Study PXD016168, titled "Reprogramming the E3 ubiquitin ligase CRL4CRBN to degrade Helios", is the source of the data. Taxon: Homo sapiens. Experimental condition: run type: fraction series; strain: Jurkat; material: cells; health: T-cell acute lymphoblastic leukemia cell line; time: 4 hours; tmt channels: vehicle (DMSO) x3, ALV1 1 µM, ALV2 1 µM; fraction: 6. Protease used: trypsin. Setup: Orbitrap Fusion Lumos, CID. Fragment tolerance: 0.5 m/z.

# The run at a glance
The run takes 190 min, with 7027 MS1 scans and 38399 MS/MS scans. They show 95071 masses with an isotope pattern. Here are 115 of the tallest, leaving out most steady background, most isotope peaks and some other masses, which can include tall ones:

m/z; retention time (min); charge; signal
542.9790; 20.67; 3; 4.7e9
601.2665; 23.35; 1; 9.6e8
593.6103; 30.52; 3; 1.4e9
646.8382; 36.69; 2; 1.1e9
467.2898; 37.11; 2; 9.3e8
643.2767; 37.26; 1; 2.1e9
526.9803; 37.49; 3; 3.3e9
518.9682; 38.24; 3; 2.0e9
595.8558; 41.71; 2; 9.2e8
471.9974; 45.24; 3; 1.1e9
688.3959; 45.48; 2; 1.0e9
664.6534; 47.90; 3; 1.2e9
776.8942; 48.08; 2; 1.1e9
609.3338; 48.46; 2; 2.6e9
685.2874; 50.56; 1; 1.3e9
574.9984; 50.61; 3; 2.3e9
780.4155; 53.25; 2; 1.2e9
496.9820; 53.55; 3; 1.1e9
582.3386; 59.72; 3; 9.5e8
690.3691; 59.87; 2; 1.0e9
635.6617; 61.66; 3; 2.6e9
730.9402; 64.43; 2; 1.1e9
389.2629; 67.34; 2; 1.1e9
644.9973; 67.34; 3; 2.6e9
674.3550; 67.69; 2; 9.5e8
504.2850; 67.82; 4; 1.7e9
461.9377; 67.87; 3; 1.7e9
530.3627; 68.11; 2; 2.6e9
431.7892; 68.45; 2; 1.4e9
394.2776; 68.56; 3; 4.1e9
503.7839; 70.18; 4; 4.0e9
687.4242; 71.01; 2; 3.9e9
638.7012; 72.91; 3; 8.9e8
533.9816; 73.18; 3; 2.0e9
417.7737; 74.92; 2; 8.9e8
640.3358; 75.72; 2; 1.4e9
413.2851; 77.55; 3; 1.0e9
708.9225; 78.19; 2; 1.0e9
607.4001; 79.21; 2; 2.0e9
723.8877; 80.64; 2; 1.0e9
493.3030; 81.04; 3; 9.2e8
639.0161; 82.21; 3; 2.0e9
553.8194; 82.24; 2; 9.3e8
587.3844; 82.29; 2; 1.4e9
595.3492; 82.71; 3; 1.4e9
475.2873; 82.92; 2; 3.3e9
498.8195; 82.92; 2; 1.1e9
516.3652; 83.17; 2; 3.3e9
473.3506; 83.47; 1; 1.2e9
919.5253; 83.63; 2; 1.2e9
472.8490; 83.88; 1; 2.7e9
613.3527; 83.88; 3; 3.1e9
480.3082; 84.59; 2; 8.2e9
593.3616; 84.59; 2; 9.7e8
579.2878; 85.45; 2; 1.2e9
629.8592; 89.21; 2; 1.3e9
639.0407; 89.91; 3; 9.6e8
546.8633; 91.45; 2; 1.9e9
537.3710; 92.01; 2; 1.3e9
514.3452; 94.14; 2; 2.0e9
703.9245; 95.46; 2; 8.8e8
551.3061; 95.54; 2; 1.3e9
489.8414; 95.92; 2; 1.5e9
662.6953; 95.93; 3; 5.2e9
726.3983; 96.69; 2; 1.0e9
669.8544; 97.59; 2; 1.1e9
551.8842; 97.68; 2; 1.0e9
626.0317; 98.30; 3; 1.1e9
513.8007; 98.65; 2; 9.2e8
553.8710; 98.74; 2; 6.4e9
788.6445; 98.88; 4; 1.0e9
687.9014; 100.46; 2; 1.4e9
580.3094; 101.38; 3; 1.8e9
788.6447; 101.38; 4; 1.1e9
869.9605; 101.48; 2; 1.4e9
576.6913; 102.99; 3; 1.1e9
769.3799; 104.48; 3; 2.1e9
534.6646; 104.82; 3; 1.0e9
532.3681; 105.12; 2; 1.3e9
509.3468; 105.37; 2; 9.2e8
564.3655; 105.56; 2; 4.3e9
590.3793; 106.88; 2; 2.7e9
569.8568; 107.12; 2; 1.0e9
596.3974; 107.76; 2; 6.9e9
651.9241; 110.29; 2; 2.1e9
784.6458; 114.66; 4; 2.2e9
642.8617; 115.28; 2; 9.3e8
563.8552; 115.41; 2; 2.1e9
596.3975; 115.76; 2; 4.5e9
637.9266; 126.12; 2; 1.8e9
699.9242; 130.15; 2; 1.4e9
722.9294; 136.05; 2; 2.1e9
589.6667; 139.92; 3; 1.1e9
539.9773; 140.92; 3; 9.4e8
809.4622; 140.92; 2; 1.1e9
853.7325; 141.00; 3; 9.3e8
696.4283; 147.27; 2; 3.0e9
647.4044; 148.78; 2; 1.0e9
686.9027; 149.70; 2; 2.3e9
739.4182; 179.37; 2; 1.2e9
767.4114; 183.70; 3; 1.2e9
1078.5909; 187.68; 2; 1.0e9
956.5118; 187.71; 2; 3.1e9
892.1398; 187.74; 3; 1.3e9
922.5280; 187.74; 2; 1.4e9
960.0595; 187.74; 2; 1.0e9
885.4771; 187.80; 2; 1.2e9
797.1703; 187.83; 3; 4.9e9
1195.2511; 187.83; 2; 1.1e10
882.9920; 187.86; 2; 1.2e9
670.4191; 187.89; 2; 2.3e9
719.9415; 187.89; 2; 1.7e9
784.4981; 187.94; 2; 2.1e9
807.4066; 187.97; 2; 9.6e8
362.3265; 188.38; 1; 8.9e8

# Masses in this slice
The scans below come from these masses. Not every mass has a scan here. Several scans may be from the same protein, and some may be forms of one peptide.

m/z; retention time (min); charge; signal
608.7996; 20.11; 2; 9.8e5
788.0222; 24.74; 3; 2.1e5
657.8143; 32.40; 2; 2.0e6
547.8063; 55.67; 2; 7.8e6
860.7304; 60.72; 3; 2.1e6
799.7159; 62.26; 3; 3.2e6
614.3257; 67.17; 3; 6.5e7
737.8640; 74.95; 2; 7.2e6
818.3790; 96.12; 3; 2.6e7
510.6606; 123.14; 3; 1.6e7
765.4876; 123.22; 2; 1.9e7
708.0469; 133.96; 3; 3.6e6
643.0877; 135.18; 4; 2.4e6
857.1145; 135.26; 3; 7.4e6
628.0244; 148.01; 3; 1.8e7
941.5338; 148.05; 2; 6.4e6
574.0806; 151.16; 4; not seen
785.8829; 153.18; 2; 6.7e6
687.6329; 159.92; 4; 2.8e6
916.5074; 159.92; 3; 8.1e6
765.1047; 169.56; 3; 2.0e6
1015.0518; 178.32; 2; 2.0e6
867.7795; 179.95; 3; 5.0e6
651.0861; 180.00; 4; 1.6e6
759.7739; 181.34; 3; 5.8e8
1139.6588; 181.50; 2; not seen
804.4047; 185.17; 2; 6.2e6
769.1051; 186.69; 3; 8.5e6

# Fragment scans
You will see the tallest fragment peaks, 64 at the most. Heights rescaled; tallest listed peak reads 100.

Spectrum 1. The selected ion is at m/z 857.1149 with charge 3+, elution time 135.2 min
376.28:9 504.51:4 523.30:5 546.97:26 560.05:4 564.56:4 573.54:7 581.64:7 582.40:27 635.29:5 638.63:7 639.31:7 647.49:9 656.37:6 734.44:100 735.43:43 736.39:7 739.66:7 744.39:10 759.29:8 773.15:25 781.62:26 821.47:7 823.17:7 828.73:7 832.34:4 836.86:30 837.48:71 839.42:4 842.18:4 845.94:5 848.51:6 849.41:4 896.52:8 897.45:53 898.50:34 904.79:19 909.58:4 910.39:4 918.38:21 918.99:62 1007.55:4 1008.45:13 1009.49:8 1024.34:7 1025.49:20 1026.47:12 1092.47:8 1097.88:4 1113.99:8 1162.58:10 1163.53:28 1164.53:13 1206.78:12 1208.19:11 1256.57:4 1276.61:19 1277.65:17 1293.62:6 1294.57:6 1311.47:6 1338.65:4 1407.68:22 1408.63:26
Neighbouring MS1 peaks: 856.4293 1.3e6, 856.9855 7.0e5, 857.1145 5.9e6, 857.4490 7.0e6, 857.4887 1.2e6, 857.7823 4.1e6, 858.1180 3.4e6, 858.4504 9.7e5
Best hit: [TMT6plex]-NYQTLNEAIMHQYPNFK[TMT6plex]
Confidence: high
Protein: Serine protease FAM111B (FAM111B, Q6SJ93)
Ion assignments:
- 376.28: y1
- 523.30: y2
- 546.97: b7^2
- 582.40: b8^2
- 635.29: b3
- 647.49: y8^2
- 734.44: y4
- 735.43: y4 M+1
- 773.15: b11^2
- 821.47: a5
- 832.34: b5-NH3
- 836.86: b12^2
- 897.45: y5
- 898.50: y5 M+1
- 918.38: b13^2
- 1007.55: y6-H2O
- 1008.45: y6-NH3
- 1009.49: y6-NH3 M+1
- 1025.49: y6
- 1026.47: y6 M+1
- 1092.47: b7
- 1113.99: y16^2
- 1162.58: y7
- 1163.53: b8
- 1164.53: b8 M+1
- 1276.61: b9
- 1277.65: b9 M+1
- 1293.62: y8
- 1294.57: y8 M+1
- 1407.68: b10

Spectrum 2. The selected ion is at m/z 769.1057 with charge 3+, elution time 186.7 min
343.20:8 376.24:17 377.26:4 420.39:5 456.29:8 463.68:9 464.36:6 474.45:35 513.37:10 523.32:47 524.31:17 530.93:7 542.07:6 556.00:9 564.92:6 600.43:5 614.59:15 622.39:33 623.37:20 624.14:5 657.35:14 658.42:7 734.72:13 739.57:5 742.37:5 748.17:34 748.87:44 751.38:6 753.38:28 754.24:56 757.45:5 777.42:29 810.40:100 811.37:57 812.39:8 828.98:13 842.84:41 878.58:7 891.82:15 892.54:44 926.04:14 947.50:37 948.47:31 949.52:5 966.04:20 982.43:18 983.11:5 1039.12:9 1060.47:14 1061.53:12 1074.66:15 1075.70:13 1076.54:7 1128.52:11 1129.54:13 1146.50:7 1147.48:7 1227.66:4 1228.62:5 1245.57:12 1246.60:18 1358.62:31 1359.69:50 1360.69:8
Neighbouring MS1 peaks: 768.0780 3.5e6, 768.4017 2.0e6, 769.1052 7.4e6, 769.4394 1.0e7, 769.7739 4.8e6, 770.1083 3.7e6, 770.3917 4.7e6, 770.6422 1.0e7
Best hit: [TMT6plex]-ILGSGISSS[Formyl]SVLHGMVFK[TMT6plex]
Confidence: very low
Also possible: [TMT6plex]-ILGSGIS[Formyl]SSSVLHGMVFK[TMT6plex] (very low); [TMT6plex]-ILGSGISS[Formyl]SSVLHGMVFK[TMT6plex] (very low); [TMT6plex]-ILGS[Formyl]GISSSSVLHGMVFK[TMT6plex] (very low)
Localization is not certain.
Protein: T-complex protein 1 subunit theta (CCT8, P50990), if the peptide is right
Ion assignments (best match):
- 343.20: b1
- 376.24: y1
- 456.29: b2
- 474.45: y6^2
- 513.37: b3
- 523.32: y2
- 524.31: y2 M+1
- 564.92: b10-H2O^2
- 600.43: b4
- 622.39: y3
- 657.35: b5
- 658.42: b5 M+1
- 748.87: b13^2
- 753.38: y4
- 777.42: b14^2
- 810.40: y5
- 811.37: y5 M+1
- 842.84: b15^2
- 891.82: b16^2
- 947.50: y6
- 982.43: y17^2
- 1060.47: y7
- 1061.53: y7 M+1
- 1128.52: b10-H2O
- 1146.50: b10
- 1227.66: b11-H2O
- 1228.62: y9-H2O
- 1245.57: b11
- 1246.60: y9
- 1358.62: b12

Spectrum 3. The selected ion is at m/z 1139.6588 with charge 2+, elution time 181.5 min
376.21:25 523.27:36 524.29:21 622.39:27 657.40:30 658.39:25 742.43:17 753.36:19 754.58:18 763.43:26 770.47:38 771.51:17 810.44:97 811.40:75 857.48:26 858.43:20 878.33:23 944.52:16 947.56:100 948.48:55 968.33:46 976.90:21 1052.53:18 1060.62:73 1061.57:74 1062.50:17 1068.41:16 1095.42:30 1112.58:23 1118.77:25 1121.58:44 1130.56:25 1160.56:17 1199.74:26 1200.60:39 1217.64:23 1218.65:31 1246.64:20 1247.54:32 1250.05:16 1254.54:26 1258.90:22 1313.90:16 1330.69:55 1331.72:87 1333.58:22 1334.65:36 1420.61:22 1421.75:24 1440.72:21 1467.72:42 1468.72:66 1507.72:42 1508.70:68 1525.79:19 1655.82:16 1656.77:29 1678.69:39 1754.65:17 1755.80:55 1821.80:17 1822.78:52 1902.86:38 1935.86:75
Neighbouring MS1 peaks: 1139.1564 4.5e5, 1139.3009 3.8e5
Best hit: [TMT6plex]-ILGSGISSSSVLHGMVFK[TMT6plex] picked at isotope +1
Confidence: high
Protein: T-complex protein 1 subunit theta (CCT8, P50990)
Ion assignments:
- 376.21: y1
- 523.27: y2
- 622.39: y3
- 657.40: b5
- 742.43: a6
- 753.36: y4
- 770.47: b6
- 771.51: b6 M+1
- 810.44: y5
- 857.48: b7
- 944.52: b8
- 947.56: y6
- 948.48: y6 M+1
- 968.33: y17^2
- 1060.62: y7
- 1217.64: b11
- 1246.64: y9
- 1330.69: b12
- 1333.58: y10
- 1420.61: y11
- 1421.75: y11 M+1
- 1467.72: b13
- 1507.72: y12
- 1655.82: b15
- 1821.80: y16

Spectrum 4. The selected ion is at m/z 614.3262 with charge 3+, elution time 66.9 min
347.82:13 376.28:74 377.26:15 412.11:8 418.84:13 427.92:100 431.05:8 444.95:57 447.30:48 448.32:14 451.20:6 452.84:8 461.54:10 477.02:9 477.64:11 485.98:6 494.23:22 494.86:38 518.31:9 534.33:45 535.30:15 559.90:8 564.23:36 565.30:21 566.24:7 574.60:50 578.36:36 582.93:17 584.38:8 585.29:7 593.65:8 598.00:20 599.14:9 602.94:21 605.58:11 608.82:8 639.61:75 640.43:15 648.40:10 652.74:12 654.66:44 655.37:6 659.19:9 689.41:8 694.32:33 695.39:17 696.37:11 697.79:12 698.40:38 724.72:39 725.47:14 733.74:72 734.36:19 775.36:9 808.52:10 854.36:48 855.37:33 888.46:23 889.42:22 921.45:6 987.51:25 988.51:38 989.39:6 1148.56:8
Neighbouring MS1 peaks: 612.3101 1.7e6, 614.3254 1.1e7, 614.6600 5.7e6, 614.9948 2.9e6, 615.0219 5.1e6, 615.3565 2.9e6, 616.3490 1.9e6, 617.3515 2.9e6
Best hit: AHEILPNLVC[Carbamidomethyl]C[Carbamidomethyl]SAK[TMT6plex]
Confidence: high
Protein: T-complex protein 1 subunit theta (CCT8, P50990)
Ion assignments:
- 347.82: y4^2
- 376.28: y1
- 377.26: y1 M+1
- 427.92: y5^2
- 444.95: b8^2
- 447.30: y2
- 448.32: y2 M+1
- 451.20: b4
- 494.23: b9^2
- 534.33: y3
- 535.30: y3 M+1
- 564.23: b5
- 574.60: b10^2
- 639.61: y9^2
- 654.66: b11^2
- 694.32: y4
- 695.39: y4 M+1
- 697.79: b12^2
- 733.74: b13^2
- 775.36: b7
- 854.36: y5
- 855.37: y5 M+1
- 888.46: b8
- 987.51: b9

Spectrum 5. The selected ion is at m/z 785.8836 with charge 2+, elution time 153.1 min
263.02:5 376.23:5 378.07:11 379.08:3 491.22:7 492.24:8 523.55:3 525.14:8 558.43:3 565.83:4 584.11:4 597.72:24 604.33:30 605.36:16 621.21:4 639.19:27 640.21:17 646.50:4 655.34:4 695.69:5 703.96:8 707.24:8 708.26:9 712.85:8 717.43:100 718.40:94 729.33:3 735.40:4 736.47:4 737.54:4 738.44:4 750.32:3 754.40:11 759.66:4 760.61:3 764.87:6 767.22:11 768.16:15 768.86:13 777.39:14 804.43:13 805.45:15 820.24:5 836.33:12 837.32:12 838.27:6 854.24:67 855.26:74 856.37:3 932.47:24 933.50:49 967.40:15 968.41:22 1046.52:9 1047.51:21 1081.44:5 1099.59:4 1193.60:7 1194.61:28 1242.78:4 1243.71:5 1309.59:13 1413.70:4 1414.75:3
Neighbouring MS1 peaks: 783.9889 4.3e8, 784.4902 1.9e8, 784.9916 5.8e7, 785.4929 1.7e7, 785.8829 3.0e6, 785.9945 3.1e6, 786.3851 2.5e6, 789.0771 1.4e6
Best hit: [TMT6plex]-NFLLSQNFDDE
Confidence: high
Protein: UV excision repair protein RAD23 homolog A (RAD23A, P54725)
Ion assignments:
- 263.02: y2
- 378.07: y3
- 379.08: y3 M+1
- 491.22: b2
- 525.14: y4
- 604.33: b3
- 605.36: b3 M+1
- 621.21: y5-H2O
- 639.19: y5
- 717.43: b4
- 767.22: y6
- 804.43: b5
- 836.33: y7-H2O
- 837.32: y7-NH3
- 838.27: y7-NH3 M+1
- 854.24: y7
- 932.47: b6
- 967.40: y8
- 1046.52: b7
- 1193.60: b8

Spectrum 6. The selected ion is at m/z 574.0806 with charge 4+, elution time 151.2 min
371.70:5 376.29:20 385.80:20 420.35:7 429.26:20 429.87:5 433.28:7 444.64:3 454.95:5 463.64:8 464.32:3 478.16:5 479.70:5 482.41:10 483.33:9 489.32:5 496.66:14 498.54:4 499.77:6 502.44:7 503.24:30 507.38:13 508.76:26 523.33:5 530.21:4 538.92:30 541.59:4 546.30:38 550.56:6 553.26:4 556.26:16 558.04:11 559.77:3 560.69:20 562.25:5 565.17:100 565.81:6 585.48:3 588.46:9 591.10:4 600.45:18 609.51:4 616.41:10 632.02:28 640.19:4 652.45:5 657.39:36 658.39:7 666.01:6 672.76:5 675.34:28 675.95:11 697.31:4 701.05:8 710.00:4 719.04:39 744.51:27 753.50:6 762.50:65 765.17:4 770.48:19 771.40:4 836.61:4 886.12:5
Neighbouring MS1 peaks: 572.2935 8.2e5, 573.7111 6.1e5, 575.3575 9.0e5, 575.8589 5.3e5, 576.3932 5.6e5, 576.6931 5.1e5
Best hit: [TMT6plex]-ILGSGISSSSVLHGM[Oxidation]VFK[TMT6plex]
Confidence: high
Protein: T-complex protein 1 subunit theta (CCT8, P50990)
Ion assignments:
- 376.29: y1
- 482.41: y6^2
- 507.38: b9-H2O^2
- 508.76: y12^3
- 523.33: y2
- 538.92: y7^2
- 546.30: y13^3
- 588.46: y8^2 or y15-H2O^3
- 600.45: b4
- 632.02: y9^2
- 657.39: b5
- 658.39: b5 M+1
- 675.34: y10^2
- 719.04: y11^2
- 762.50: y12^2
- 770.48: b6
- 771.40: b6 M+1

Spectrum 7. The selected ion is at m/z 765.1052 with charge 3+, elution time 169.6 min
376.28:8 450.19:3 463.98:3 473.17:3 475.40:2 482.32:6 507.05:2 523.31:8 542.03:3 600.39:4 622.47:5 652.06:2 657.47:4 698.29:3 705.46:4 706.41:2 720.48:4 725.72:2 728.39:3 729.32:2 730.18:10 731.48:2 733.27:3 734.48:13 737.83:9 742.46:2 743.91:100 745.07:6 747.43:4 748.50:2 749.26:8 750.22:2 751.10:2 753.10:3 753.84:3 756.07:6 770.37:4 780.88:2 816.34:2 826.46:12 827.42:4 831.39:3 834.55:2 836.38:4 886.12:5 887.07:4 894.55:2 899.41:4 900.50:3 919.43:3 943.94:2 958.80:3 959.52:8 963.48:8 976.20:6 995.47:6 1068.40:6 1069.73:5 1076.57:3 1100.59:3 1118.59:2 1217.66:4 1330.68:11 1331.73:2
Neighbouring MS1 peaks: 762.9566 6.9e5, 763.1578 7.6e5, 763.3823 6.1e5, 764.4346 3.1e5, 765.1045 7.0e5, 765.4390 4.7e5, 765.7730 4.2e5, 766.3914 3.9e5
The same neutral mass as scan 6, in a different charge state, but 18 min later. Shared peaks include scan 6's b4, b5, y1 and y2.
Best hit: [TMT6plex]-ILGSGISSSSVLHGM[Oxidation]VFK[TMT6plex]
Confidence: high
Protein: T-complex protein 1 subunit theta (CCT8, P50990)
Ion assignments:
- 376.28: y1
- 523.31: y2
- 600.39: b4
- 622.47: y3
- 657.47: b5
- 734.48: b13^2
- 826.46: y5
- 886.12: b16^2
- 959.52: b17^2
- 963.48: y6
- 976.20: y17^2
- 1076.57: y7
- 1100.59: b10-H2O
- 1118.59: b10
- 1217.66: b11
- 1330.68: b12

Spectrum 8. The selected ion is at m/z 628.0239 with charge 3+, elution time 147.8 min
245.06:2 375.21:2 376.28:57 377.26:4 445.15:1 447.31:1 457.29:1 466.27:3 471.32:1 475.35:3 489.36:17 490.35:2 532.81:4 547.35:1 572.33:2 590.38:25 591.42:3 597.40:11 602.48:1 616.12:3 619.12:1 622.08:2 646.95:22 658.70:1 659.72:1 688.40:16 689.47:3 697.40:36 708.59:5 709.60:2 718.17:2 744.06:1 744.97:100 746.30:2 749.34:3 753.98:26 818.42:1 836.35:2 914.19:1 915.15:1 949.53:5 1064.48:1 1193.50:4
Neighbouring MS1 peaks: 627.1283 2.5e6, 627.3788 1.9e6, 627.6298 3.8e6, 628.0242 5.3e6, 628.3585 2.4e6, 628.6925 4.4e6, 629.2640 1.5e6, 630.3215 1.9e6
Best hit: [TMT6plex]-NIYESLDEVTIK[TMT6plex]
Confidence: high
Protein: Ubiquitin carboxyl-terminal hydrolase 34 (USP34, Q70CQ2)
Ion assignments:
- 245.06: y2^2
- 376.28: y1
- 377.26: y1 M+1
- 457.29: b2
- 466.27: b6-H2O^2
- 475.35: b6^2
- 489.36: y2
- 490.35: y2 M+1
- 532.81: b7^2
- 590.38: y3
- 591.42: y3 M+1
- 597.40: b8^2
- 646.95: b9^2
- 688.40: b10-H2O^2
- 697.40: b10^2
- 744.97: b11-H2O^2
- 749.34: b4
- 753.98: b11^2
- 949.53: b6
- 1193.50: b8

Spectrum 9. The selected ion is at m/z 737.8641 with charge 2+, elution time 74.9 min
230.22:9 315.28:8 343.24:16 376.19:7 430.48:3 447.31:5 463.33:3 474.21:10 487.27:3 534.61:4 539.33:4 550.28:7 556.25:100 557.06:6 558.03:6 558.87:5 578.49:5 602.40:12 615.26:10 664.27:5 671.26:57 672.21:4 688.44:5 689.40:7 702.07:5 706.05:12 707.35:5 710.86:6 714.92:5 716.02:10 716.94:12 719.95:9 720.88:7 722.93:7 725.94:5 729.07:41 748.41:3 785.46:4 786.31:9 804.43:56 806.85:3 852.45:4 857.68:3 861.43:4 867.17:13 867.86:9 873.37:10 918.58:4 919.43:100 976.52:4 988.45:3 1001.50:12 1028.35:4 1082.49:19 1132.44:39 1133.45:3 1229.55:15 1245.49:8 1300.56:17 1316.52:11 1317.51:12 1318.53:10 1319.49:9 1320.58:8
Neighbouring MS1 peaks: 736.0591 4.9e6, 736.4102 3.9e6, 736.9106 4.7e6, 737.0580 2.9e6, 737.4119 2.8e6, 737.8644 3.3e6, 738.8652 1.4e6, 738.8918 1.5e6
Best hit: [TMT6plex]-IMQSDDYFAR
Confidence: high
Protein: Signal-induced proliferation-associated 1-like protein 2 (SIPA1L2, Q9P2F8)
Ion assignments:
- 315.28: a1
- 343.24: b1
- 376.19: y3-NH3
- 474.21: b2
- 539.33: y4-NH3
- 556.25: y4
- 557.06: y4 M+1
- 602.40: b3
- 671.26: y5
- 672.21: y5 M+1
- 689.40: b4
- 729.07: parent-H2O^2
- 786.31: y6
- 804.43: b5
- 873.37: y7
- 919.43: b6
- 1001.50: y8
- 1082.49: b7
- 1132.44: y9
- 1133.45: y9 M+1
- 1229.55: b8
- 1300.56: b9

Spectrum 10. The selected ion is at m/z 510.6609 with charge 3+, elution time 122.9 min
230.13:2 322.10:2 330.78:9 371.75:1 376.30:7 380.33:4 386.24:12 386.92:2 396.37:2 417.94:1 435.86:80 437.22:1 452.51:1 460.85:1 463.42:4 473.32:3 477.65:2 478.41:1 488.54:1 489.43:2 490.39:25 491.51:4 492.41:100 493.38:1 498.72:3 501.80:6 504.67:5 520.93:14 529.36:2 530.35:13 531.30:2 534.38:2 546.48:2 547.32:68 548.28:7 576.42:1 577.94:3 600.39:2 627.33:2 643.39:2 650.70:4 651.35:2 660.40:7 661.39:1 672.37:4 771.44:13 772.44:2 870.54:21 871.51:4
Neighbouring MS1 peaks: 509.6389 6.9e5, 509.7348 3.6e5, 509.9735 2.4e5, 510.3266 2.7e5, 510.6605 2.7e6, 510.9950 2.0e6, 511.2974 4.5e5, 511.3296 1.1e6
Best hit: [TMT6plex]-EVTIVVLGNK[TMT6plex]
Confidence: high
Protein: NF-kappa-B inhibitor-interacting Ras-like protein 2 (NKIRAS2, Q9NYR9)
Ion assignments:
- 330.78: y4^2
- 376.30: y1
- 380.33: y5^2
- 386.24: b5^2
- 435.86: b6^2
- 473.32: y2-NH3
- 490.39: y2
- 491.51: y2 M+1
- 492.41: b7^2
- 504.67: parent-H2O^3
- 520.93: b8^2
- 529.36: y3-H2O
- 530.35: y3-NH3
- 547.32: y3
- 548.28: y3 M+1
- 660.40: y4
- 661.39: y4 M+1
- 672.37: b4
- 771.44: b5
- 772.44: b5 M+1
- 870.54: b6
- 871.51: b6 M+1

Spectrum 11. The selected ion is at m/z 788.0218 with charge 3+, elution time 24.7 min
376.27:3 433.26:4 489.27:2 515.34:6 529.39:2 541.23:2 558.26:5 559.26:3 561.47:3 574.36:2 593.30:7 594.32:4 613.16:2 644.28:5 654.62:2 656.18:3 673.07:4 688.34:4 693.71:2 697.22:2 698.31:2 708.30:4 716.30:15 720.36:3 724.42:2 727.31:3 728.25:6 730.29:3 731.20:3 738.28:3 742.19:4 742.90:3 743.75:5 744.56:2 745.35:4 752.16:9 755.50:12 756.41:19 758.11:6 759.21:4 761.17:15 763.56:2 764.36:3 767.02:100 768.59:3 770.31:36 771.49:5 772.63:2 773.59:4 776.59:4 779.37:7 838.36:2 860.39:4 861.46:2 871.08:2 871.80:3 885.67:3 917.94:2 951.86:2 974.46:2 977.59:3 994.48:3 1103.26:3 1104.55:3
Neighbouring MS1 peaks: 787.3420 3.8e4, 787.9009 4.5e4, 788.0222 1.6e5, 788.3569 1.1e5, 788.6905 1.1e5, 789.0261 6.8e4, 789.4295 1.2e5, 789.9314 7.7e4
Best hit: [TMT6plex]-DTLEGDNM[Oxidation]YTC[Carbamidomethyl]SHC[Carbamidomethyl]GK[TMT6plex]
Confidence: fairly high
Protein: Ubiquitin carboxyl-terminal hydrolase 34 (USP34, Q70CQ2)
Ion assignments:
- 376.27: y1
- 433.26: y2
- 593.30: y3
- 688.34: b4
- 730.29: y4
- 745.35: b5
- 752.16: y10^2
- 860.39: b6
- 861.46: b6 M+1
- 974.46: b7

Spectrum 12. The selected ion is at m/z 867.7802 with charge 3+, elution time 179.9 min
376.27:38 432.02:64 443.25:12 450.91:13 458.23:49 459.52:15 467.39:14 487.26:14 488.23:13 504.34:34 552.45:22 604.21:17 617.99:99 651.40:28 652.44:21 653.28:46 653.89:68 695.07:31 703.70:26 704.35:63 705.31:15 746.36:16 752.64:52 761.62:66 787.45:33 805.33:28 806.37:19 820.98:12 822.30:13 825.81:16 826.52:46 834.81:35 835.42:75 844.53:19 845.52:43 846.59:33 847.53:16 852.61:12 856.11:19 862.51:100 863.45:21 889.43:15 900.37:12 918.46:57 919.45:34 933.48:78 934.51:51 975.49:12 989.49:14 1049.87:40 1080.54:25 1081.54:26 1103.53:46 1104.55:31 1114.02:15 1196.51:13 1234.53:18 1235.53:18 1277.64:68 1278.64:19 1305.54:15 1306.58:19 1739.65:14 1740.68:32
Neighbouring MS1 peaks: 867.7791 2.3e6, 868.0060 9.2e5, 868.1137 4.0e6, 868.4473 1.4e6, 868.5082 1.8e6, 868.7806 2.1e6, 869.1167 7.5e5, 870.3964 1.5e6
Best hit: [TMT6plex]-AAAC[Carbamidomethyl]TTLGQMATDFAPNFQK[TMT6plex]
Confidence: high
Protein: Ran-binding protein 6 (RANBP6, O60518)
Ion assignments:
- 376.27: y1
- 432.02: y5^2
- 443.25: b3
- 467.39: y6^2
- 487.26: y2-NH3
- 504.34: y2
- 552.45: b9^2
- 617.99: b10^2
- 651.40: y3
- 653.28: b11^2
- 695.07: b12-H2O^2
- 703.70: b12^2
- 704.35: b5
- 705.31: b5 M+1
- 752.64: b13-H2O^2
- 761.62: b13^2
- 805.33: b6
- 825.81: b14-H2O^2
- 834.81: b14^2
- 844.53: y5-H2O
- 862.51: y5
- 863.45: y5 M+1
- 918.46: b7
- 919.45: b7 M+1
- 933.48: y6
- 934.51: y6 M+1
- 975.49: b8
- 1049.87: b18^2
- 1103.53: b9
- 1104.55: b9 M+1
- 1114.02: b19^2
- 1234.53: b10
- 1305.54: b11

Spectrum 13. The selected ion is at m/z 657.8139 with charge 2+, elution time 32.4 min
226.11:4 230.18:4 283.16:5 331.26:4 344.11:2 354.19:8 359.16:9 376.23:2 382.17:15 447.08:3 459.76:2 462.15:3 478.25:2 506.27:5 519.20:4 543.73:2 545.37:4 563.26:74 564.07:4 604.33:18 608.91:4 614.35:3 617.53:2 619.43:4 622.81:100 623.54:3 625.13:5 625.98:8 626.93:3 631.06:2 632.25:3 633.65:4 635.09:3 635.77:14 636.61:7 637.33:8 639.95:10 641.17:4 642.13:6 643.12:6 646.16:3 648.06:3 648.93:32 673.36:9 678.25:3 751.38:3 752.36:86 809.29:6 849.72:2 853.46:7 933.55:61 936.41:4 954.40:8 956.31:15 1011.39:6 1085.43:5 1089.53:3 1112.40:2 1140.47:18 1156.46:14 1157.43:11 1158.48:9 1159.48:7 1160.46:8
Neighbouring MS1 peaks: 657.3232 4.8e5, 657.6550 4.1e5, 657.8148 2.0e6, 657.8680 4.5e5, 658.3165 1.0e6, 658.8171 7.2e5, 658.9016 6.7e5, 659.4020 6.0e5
Best hit: [TMT6plex]-EFMDTTGER
Confidence: high
Protein: Signal-induced proliferation-associated 1-like protein 2 (SIPA1L2, Q9P2F8)
Ion assignments:
- 331.26: a1
- 344.11: y3-NH3
- 359.16: b1
- 462.15: y4
- 478.25: a2
- 506.27: b2
- 563.26: y5
- 564.07: y5 M+1
- 637.33: b3
- 648.93: parent-H2O^2
- 678.25: y6
- 752.36: b4
- 809.29: y7
- 853.46: b5
- 936.41: b6-H2O
- 954.40: b6
- 956.31: y8
- 1011.39: b7
- 1140.47: b8

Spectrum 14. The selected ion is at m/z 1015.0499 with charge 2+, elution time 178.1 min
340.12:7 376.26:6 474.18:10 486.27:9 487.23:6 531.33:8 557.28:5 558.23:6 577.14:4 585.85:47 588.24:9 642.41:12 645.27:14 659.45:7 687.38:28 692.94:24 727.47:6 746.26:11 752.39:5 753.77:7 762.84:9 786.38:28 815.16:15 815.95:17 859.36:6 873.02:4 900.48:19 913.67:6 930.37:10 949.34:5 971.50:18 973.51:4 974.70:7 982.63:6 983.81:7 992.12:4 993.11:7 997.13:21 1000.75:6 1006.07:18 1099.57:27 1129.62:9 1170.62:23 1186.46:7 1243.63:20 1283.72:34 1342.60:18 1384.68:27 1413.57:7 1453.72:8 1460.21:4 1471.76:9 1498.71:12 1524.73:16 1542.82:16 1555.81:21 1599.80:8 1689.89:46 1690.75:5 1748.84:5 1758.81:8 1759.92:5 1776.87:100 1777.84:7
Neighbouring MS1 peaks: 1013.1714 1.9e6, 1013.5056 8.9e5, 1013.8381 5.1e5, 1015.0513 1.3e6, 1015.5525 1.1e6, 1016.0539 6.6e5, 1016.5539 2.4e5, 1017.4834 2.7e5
Best hit: [TMT6plex]-SLTGVVNAQALTSAFSPH
Confidence: high
Protein: D-3-phosphoglycerate dehydrogenase (PHGDH, O43175)
Ion assignments:
- 340.12: y3
- 531.33: b3
- 558.23: y5
- 588.24: b4
- 645.27: y6
- 659.45: a5
- 687.38: b5
- 746.26: y7
- 786.38: b6
- 859.36: y8
- 900.48: b7
- 930.37: y9
- 971.50: b8
- 1006.07: parent-H2O^2
- 1099.57: b9
- 1129.62: y11
- 1170.62: b10
- 1243.63: y12
- 1283.72: b11
- 1342.60: y13
- 1384.68: b12
- 1453.72: b13-H2O
- 1471.76: b13
- 1498.71: y15
- 1524.73: b14-H2O
- 1542.82: b14
- 1599.80: y16
- 1689.89: b15
- 1690.75: b15 M+1
- 1748.84: a16
- 1758.81: b16-H2O
- 1776.87: b16
- 1777.84: b16 M+1

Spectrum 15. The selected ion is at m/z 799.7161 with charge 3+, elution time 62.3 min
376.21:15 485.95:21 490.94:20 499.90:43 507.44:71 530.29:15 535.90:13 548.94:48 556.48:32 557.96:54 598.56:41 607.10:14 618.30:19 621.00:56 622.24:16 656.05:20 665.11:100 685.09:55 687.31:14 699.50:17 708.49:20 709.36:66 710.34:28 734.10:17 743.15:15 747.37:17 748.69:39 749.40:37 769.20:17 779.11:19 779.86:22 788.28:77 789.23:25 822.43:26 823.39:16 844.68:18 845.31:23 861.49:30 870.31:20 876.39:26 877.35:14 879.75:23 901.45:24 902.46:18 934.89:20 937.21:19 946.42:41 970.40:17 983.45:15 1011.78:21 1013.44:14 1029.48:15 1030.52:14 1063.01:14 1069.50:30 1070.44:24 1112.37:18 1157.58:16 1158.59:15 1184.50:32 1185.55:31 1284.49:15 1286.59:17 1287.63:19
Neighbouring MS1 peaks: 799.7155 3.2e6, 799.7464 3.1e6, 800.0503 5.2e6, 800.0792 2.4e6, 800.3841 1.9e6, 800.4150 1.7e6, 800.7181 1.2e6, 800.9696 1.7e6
Best hit: [TMT6plex]-VSSDEEHTVDSC[Carbamidomethyl]ISDMK[TMT6plex]
Confidence: high
Protein: Ubiquitin carboxyl-terminal hydrolase 34 (USP34, Q70CQ2)
Ion assignments:
- 376.21: y1
- 507.44: y2 or b7^2
- 548.94: b8-H2O^2
- 557.96: b8^2
- 618.30: b4
- 665.11: b10^2
- 699.50: b11-H2O^2
- 708.49: b11^2
- 709.36: y4
- 710.34: y4 M+1
- 747.37: b5
- 788.28: b12^2
- 822.43: y5
- 823.39: y5 M+1
- 876.39: b6
- 877.35: b6 M+1
- 1013.44: b7
- 1069.50: y7
- 1070.44: y7 M+1
- 1184.50: y8

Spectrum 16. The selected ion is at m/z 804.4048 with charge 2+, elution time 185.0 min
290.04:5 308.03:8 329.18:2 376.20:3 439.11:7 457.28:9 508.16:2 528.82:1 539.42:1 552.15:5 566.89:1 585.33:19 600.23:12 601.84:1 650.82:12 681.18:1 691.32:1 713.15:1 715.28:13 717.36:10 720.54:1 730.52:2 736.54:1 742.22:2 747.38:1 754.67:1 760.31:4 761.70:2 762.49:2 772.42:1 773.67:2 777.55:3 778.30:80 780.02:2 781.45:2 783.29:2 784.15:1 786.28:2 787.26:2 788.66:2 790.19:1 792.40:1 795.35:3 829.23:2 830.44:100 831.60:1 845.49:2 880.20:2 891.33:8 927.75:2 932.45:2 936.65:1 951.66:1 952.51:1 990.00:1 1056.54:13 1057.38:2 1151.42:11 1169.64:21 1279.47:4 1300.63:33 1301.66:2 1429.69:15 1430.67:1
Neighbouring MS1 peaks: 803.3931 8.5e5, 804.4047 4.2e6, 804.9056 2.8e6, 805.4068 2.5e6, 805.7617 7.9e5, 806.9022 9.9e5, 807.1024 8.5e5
Best hit: [TMT6plex]-VQPYLPELMEC[Carbamidomethyl]
Confidence: high
Protein: Importin-4 (IPO4, Q8TEX9)
Ion assignments:
- 290.04: y2-H2O
- 308.03: y2
- 329.18: b1
- 439.11: y3
- 457.28: b2
- 552.15: y4
- 717.36: b4
- 760.31: y6-H2O
- 778.30: y6
- 795.35: parent-H2O^2
- 830.44: b5
- 831.60: b5 M+1
- 891.33: y7
- 1056.54: b7
- 1057.38: b7 M+1
- 1151.42: y9
- 1169.64: b8
- 1279.47: y10
- 1300.63: b9
- 1301.66: b9 M+1
- 1429.69: b10
- 1430.67: b10 M+1

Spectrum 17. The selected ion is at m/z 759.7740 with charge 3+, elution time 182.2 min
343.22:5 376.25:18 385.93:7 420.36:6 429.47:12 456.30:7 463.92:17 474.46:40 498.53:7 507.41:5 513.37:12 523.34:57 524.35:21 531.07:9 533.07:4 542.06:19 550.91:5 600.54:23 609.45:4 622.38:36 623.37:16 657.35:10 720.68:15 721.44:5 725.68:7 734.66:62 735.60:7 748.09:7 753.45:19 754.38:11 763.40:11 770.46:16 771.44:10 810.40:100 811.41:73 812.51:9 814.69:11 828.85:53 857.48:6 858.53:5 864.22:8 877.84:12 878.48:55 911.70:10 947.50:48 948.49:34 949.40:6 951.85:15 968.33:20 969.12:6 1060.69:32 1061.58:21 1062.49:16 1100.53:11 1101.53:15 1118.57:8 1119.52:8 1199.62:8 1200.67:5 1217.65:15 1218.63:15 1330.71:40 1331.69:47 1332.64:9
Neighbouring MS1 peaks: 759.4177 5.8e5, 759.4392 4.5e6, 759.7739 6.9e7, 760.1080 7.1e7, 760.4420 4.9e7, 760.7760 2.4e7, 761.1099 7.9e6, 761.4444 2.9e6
Against scan 6, this peptide measures about 15.99 Da lighter. Shared peaks include that scan's b5, b6, y1 and y2. Moved by the same mass, divided by the ion's charge: scan 6's y7^2 to 531.07.
Best hit: [TMT6plex]-ILGSGISSSSVLHGMVFK[TMT6plex]
Confidence: high
Protein: T-complex protein 1 subunit theta (CCT8, P50990)
Ion assignments:
- 343.22: b1
- 376.25: y1
- 429.47: b7^2
- 456.30: b2
- 474.46: y11^3 or y6^2
- 507.41: b9-H2O^2
- 513.37: b3
- 523.34: y2
- 524.35: y2 M+1
- 531.07: y7^2
- 550.91: b10-H2O^2
- 600.54: b11-H2O^2 or b4
- 609.45: b11^2
- 622.38: y3
- 623.37: y3 M+1
- 657.35: b5
- 734.66: b13^2
- 753.45: y4
- 763.40: b14^2
- 770.46: b6
- 771.44: b6 M+1
- 810.40: y5
- 828.85: b15^2
- 857.48: b7
- 858.53: b7 M+1
- 878.48: b16^2
- 911.70: y16^2
- 947.50: y6
- 948.49: y6 M+1
- 951.85: b17^2
- 968.33: y17^2
- 1060.69: y7
- 1061.58: y7 M+1
- 1118.57: b10
- 1199.62: b11-H2O
- 1200.67: b11-H2O M+1
- 1217.65: b11
- 1330.71: b12

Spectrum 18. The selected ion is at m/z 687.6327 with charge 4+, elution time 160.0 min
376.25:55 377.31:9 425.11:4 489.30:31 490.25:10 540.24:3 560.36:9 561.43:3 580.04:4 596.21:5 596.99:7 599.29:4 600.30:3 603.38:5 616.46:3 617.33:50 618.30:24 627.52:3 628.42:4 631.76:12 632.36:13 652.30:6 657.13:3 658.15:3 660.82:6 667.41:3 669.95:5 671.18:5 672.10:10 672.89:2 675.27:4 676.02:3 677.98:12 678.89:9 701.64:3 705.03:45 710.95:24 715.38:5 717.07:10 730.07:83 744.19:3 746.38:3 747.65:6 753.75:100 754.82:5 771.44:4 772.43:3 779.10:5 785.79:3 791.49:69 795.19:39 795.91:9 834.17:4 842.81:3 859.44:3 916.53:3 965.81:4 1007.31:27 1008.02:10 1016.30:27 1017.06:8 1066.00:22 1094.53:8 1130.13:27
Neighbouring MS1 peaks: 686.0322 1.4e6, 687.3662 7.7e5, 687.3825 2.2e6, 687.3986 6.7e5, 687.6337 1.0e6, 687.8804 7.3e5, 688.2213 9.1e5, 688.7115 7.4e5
Best hit: [TMT6plex]-FLNDTEELAVARPEDTVGALK[TMT6plex] picked at isotope +1
Confidence: fairly high
Also possible: [TMT6plex]-FLN[Deamidated]DTEELAVARPEDTVGALK[TMT6plex] (very low)
The extra dalton could be deamidation or an isotope peak.
Protein: Transmembrane and ubiquitin-like domain-containing protein 2 (TMUB2, Q71RG4)
Ion assignments (best match):
- 376.25: y1
- 377.31: y1 M+1
- 489.30: y2
- 560.36: y3
- 561.43: y3 M+1
- 617.33: y4
- 618.30: y4 M+1
- 631.76: b9^2
- 717.07: b11^2
- 795.19: b12^2
- 1016.30: b16^2
- 1066.00: b17^2
- 1094.53: b18^2

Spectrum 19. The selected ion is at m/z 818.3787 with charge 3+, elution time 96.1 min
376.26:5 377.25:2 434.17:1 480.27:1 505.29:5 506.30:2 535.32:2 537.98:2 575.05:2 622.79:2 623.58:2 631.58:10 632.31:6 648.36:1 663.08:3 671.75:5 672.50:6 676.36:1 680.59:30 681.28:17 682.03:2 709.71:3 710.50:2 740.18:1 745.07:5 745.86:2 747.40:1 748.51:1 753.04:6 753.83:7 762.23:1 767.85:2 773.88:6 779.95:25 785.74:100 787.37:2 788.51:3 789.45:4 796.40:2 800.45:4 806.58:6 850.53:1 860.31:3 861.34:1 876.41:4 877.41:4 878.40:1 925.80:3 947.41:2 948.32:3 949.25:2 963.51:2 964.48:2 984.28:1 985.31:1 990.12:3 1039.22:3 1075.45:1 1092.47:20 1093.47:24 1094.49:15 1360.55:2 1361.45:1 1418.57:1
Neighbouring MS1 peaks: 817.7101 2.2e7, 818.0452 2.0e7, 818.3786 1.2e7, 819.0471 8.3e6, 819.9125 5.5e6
Best hit: not identified

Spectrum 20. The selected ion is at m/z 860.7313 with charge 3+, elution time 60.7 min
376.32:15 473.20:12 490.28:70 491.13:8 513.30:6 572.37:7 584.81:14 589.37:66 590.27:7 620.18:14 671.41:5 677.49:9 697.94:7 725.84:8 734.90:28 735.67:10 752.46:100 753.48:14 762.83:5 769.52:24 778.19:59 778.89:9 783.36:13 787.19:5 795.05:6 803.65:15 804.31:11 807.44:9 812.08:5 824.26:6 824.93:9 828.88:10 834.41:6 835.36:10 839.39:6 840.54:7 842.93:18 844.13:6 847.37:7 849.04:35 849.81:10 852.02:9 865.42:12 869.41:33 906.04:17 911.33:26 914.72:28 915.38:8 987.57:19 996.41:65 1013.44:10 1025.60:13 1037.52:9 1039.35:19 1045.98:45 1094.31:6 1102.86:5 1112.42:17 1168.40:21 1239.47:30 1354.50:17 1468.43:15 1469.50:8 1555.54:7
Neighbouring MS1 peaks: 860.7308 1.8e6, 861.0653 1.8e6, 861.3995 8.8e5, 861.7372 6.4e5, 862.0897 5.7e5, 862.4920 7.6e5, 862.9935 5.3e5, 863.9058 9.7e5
Best hit: [TMT6plex]-N[Deamidated]C[Carbamidomethyl]DYQQEADNSC[Carbamidomethyl]IYVNK[TMT6plex]
Confidence: fairly high
Protein: DNA-directed RNA polymerase II subunit RPB9 (POLR2I, P36954)
Ion assignments:
- 376.32: y1
- 473.20: y2-NH3
- 490.28: y2
- 491.13: y2 M+1
- 513.30: y6^2
- 572.37: y3-NH3
- 584.81: b7^2
- 589.37: y3
- 590.27: y3 M+1
- 620.18: b3
- 671.41: y9^2
- 697.94: y10-H2O^2
- 725.84: b10-H2O^2
- 734.90: b10^2
- 752.46: y4
- 753.48: y4 M+1
- 769.52: b11-H2O^2
- 778.19: b11^2
- 783.36: b4
- 835.36: y12^2
- 865.42: y5
- 906.04: b13-H2O^2
- 911.33: b5
- 914.72: b13^2
- 987.57: b14-H2O^2
- 996.41: b14^2
- 1025.60: y6
- 1039.35: b6
- 1045.98: b15^2
- 1102.86: b16^2
- 1112.42: y7
- 1168.40: b7
- 1239.47: b8
- 1354.50: b9
- 1468.43: b10
- 1469.50: b10 M+1
- 1555.54: b11

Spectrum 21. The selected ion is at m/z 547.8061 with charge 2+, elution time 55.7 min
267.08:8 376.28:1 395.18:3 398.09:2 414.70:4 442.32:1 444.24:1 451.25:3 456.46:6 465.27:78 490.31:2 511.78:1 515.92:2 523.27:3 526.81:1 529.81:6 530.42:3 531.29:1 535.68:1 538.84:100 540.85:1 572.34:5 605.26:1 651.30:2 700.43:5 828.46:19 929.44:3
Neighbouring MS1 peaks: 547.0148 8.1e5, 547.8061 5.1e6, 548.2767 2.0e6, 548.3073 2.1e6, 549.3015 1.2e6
Best hit: [TMT6plex]-TLQQQTF
Confidence: high
Protein: UV excision repair protein RAD23 homolog A (RAD23A, P54725) (or a close relative)
Ion assignments:
- 267.08: y2
- 395.18: y3
- 523.27: y4
- 538.84: parent-H2O^2
- 572.34: b3
- 700.43: b4
- 828.46: b5
- 929.44: b6

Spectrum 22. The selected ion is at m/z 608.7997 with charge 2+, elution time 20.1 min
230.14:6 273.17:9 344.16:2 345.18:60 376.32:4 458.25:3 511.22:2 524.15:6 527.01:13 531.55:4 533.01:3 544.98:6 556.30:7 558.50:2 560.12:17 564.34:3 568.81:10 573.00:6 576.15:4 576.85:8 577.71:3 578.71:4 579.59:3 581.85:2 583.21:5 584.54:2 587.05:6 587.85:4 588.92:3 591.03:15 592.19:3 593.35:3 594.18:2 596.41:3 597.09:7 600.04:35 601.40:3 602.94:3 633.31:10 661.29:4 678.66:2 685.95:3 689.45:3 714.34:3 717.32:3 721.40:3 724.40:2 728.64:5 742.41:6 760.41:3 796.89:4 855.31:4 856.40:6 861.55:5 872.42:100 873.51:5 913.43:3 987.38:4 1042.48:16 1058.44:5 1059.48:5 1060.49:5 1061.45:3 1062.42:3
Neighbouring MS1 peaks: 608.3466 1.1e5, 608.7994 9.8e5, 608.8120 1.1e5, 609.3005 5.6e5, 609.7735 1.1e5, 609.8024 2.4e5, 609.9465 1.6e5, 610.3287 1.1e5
Best hit: [TMT6plex]-DPNWNGER
Confidence: high
Protein: Protein CASC3 (CASC3, O15234)
Ion assignments:
- 344.16: y3-NH3
- 345.18: b1
- 458.25: y4-NH3
- 556.30: b3
- 600.04: parent-H2O^2
- 661.29: y5
- 714.34: a4
- 724.40: b4-H2O
- 742.41: b4
- 856.40: b5
- 872.42: y7
- 873.51: y7 M+1
- 913.43: b6
- 1042.48: b7

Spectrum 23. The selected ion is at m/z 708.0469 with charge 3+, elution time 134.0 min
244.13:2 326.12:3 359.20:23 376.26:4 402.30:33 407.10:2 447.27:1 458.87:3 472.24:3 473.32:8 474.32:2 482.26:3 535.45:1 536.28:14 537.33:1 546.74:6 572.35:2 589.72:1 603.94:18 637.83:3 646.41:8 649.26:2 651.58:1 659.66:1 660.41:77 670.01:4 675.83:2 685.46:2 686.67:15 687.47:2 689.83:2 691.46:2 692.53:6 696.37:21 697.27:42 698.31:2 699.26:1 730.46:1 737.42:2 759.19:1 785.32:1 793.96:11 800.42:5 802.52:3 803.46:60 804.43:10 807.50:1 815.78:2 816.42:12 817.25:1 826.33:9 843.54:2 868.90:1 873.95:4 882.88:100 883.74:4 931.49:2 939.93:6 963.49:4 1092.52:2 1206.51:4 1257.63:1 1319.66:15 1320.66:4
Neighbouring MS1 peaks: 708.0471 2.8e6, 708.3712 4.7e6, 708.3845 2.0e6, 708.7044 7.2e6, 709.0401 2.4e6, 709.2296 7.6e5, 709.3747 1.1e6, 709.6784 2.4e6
Best hit: [TMT6plex]-QAEEIYENIPGLC[Carbamidomethyl]K[TMT6plex]
Confidence: high
Protein: Ran-binding protein 6 (RANBP6, O60518)
Ion assignments:
- 359.20: y1-NH3
- 376.26: y1
- 402.30: y5^2
- 458.87: y6^2
- 482.26: b6^2
- 536.28: y2
- 537.33: y2 M+1
- 546.74: b7^2
- 603.94: b8^2
- 660.41: b9^2
- 793.96: b12^2
- 800.42: b5
- 803.46: y5
- 804.43: y5 M+1
- 882.88: y13^2
- 963.49: b6
- 1092.52: b7
- 1206.51: b8
- 1319.66: b9
- 1320.66: b9 M+1

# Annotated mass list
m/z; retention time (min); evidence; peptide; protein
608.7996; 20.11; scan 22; [TMT6plex]-DPNWNGER; CASC3
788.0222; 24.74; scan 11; [TMT6plex]-DTLEGDNM[Oxidation]YTC[Carbamidomethyl]SHC[Carbamidomethyl]GK[TMT6plex]; USP34
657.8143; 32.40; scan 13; [TMT6plex]-EFMDTTGER; SIPA1L2
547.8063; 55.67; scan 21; [TMT6plex]-TLQQQTF; RAD23A (or a close relative)
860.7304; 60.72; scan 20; [TMT6plex]-N[Deamidated]C[Carbamidomethyl]DYQQEADNSC[Carbamidomethyl]IYVNK[TMT6plex]; POLR2I
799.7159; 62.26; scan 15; [TMT6plex]-VSSDEEHTVDSC[Carbamidomethyl]ISDMK[TMT6plex]; USP34
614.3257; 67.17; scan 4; AHEILPNLVC[Carbamidomethyl]C[Carbamidomethyl]SAK[TMT6plex]; CCT8
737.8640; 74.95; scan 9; [TMT6plex]-IMQSDDYFAR; SIPA1L2
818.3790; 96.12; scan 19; not assigned; -
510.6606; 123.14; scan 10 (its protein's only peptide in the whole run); [TMT6plex]-EVTIVVLGNK[TMT6plex]; NKIRAS2 (rests on one peptide)
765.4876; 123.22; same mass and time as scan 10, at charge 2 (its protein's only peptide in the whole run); [TMT6plex]-EVTIVVLGNK[TMT6plex]; NKIRAS2 (rests on one peptide)
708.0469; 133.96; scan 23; [TMT6plex]-QAEEIYENIPGLC[Carbamidomethyl]K[TMT6plex]; RANBP6
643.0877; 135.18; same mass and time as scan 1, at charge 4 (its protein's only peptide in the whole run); [TMT6plex]-NYQTLNEAIMHQYPNFK[TMT6plex]; FAM111B (rests on one peptide)
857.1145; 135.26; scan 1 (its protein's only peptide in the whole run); [TMT6plex]-NYQTLNEAIMHQYPNFK[TMT6plex]; FAM111B (rests on one peptide)
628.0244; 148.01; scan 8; [TMT6plex]-NIYESLDEVTIK[TMT6plex]; USP34
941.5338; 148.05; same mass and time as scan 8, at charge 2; [TMT6plex]-NIYESLDEVTIK[TMT6plex]; USP34
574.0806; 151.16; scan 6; [TMT6plex]-ILGSGISSSSVLHGM[Oxidation]VFK[TMT6plex]; CCT8
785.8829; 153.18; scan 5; [TMT6plex]-NFLLSQNFDDE; RAD23A
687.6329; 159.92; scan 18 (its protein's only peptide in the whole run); [TMT6plex]-FLNDTEELAVARPEDTVGALK[TMT6plex] picked at isotope +1; TMUB2 (rests on one peptide)
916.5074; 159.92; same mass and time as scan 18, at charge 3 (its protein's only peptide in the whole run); [TMT6plex]-FLNDTEELAVARPEDTVGALK[TMT6plex] picked at isotope +1; TMUB2 (rests on one peptide)
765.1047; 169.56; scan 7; [TMT6plex]-ILGSGISSSSVLHGM[Oxidation]VFK[TMT6plex]; CCT8
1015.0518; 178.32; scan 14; [TMT6plex]-SLTGVVNAQALTSAFSPH; PHGDH
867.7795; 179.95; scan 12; [TMT6plex]-AAAC[Carbamidomethyl]TTLGQMATDFAPNFQK[TMT6plex]; RANBP6
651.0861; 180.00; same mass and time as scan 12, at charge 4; [TMT6plex]-AAAC[Carbamidomethyl]TTLGQMATDFAPNFQK[TMT6plex]; RANBP6
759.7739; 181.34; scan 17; [TMT6plex]-ILGSGISSSSVLHGMVFK[TMT6plex]; CCT8
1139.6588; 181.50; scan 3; [TMT6plex]-ILGSGISSSSVLHGMVFK[TMT6plex] picked at isotope +1; CCT8
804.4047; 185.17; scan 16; [TMT6plex]-VQPYLPELMEC[Carbamidomethyl]; IPO4
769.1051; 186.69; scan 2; [TMT6plex]-ILGSGISSS[Formyl]SVLHGMVFK[TMT6plex] (only a guess); CCT8, if the peptide is right

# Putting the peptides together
- Scans 3, 4, 6, 7 and 17: 2 peptides of T-complex protein 1 subunit theta (CCT8, P50990). These scans cover residues 139-152 and 207-224 of its 548 residues. Scan 2 may belong here too.
- Scans 5 and 21: 2 peptides of UV excision repair protein RAD23 homolog A (RAD23A, P54725). These scans cover residues 9-15 and 353-363 of its 363 residues. 1 of the peptides could also come from a close relative.
- Scans 8, 11 and 15: 3 peptides of Ubiquitin carboxyl-terminal hydrolase 34 (USP34, Q70CQ2). These scans cover residues 2040-2067 and 3357-3373 of its 3546 residues.
- Scans 9 and 13: 2 peptides of Signal-induced proliferation-associated 1-like protein 2 (SIPA1L2, Q9P2F8). These scans cover residues 27-36 and 1641-1649 of its 1722 residues.
- Scans 12 and 23: 2 peptides of Ran-binding protein 6 (RANBP6, O60518). These scans cover residues 36-49 and 425-444 of its 1105 residues.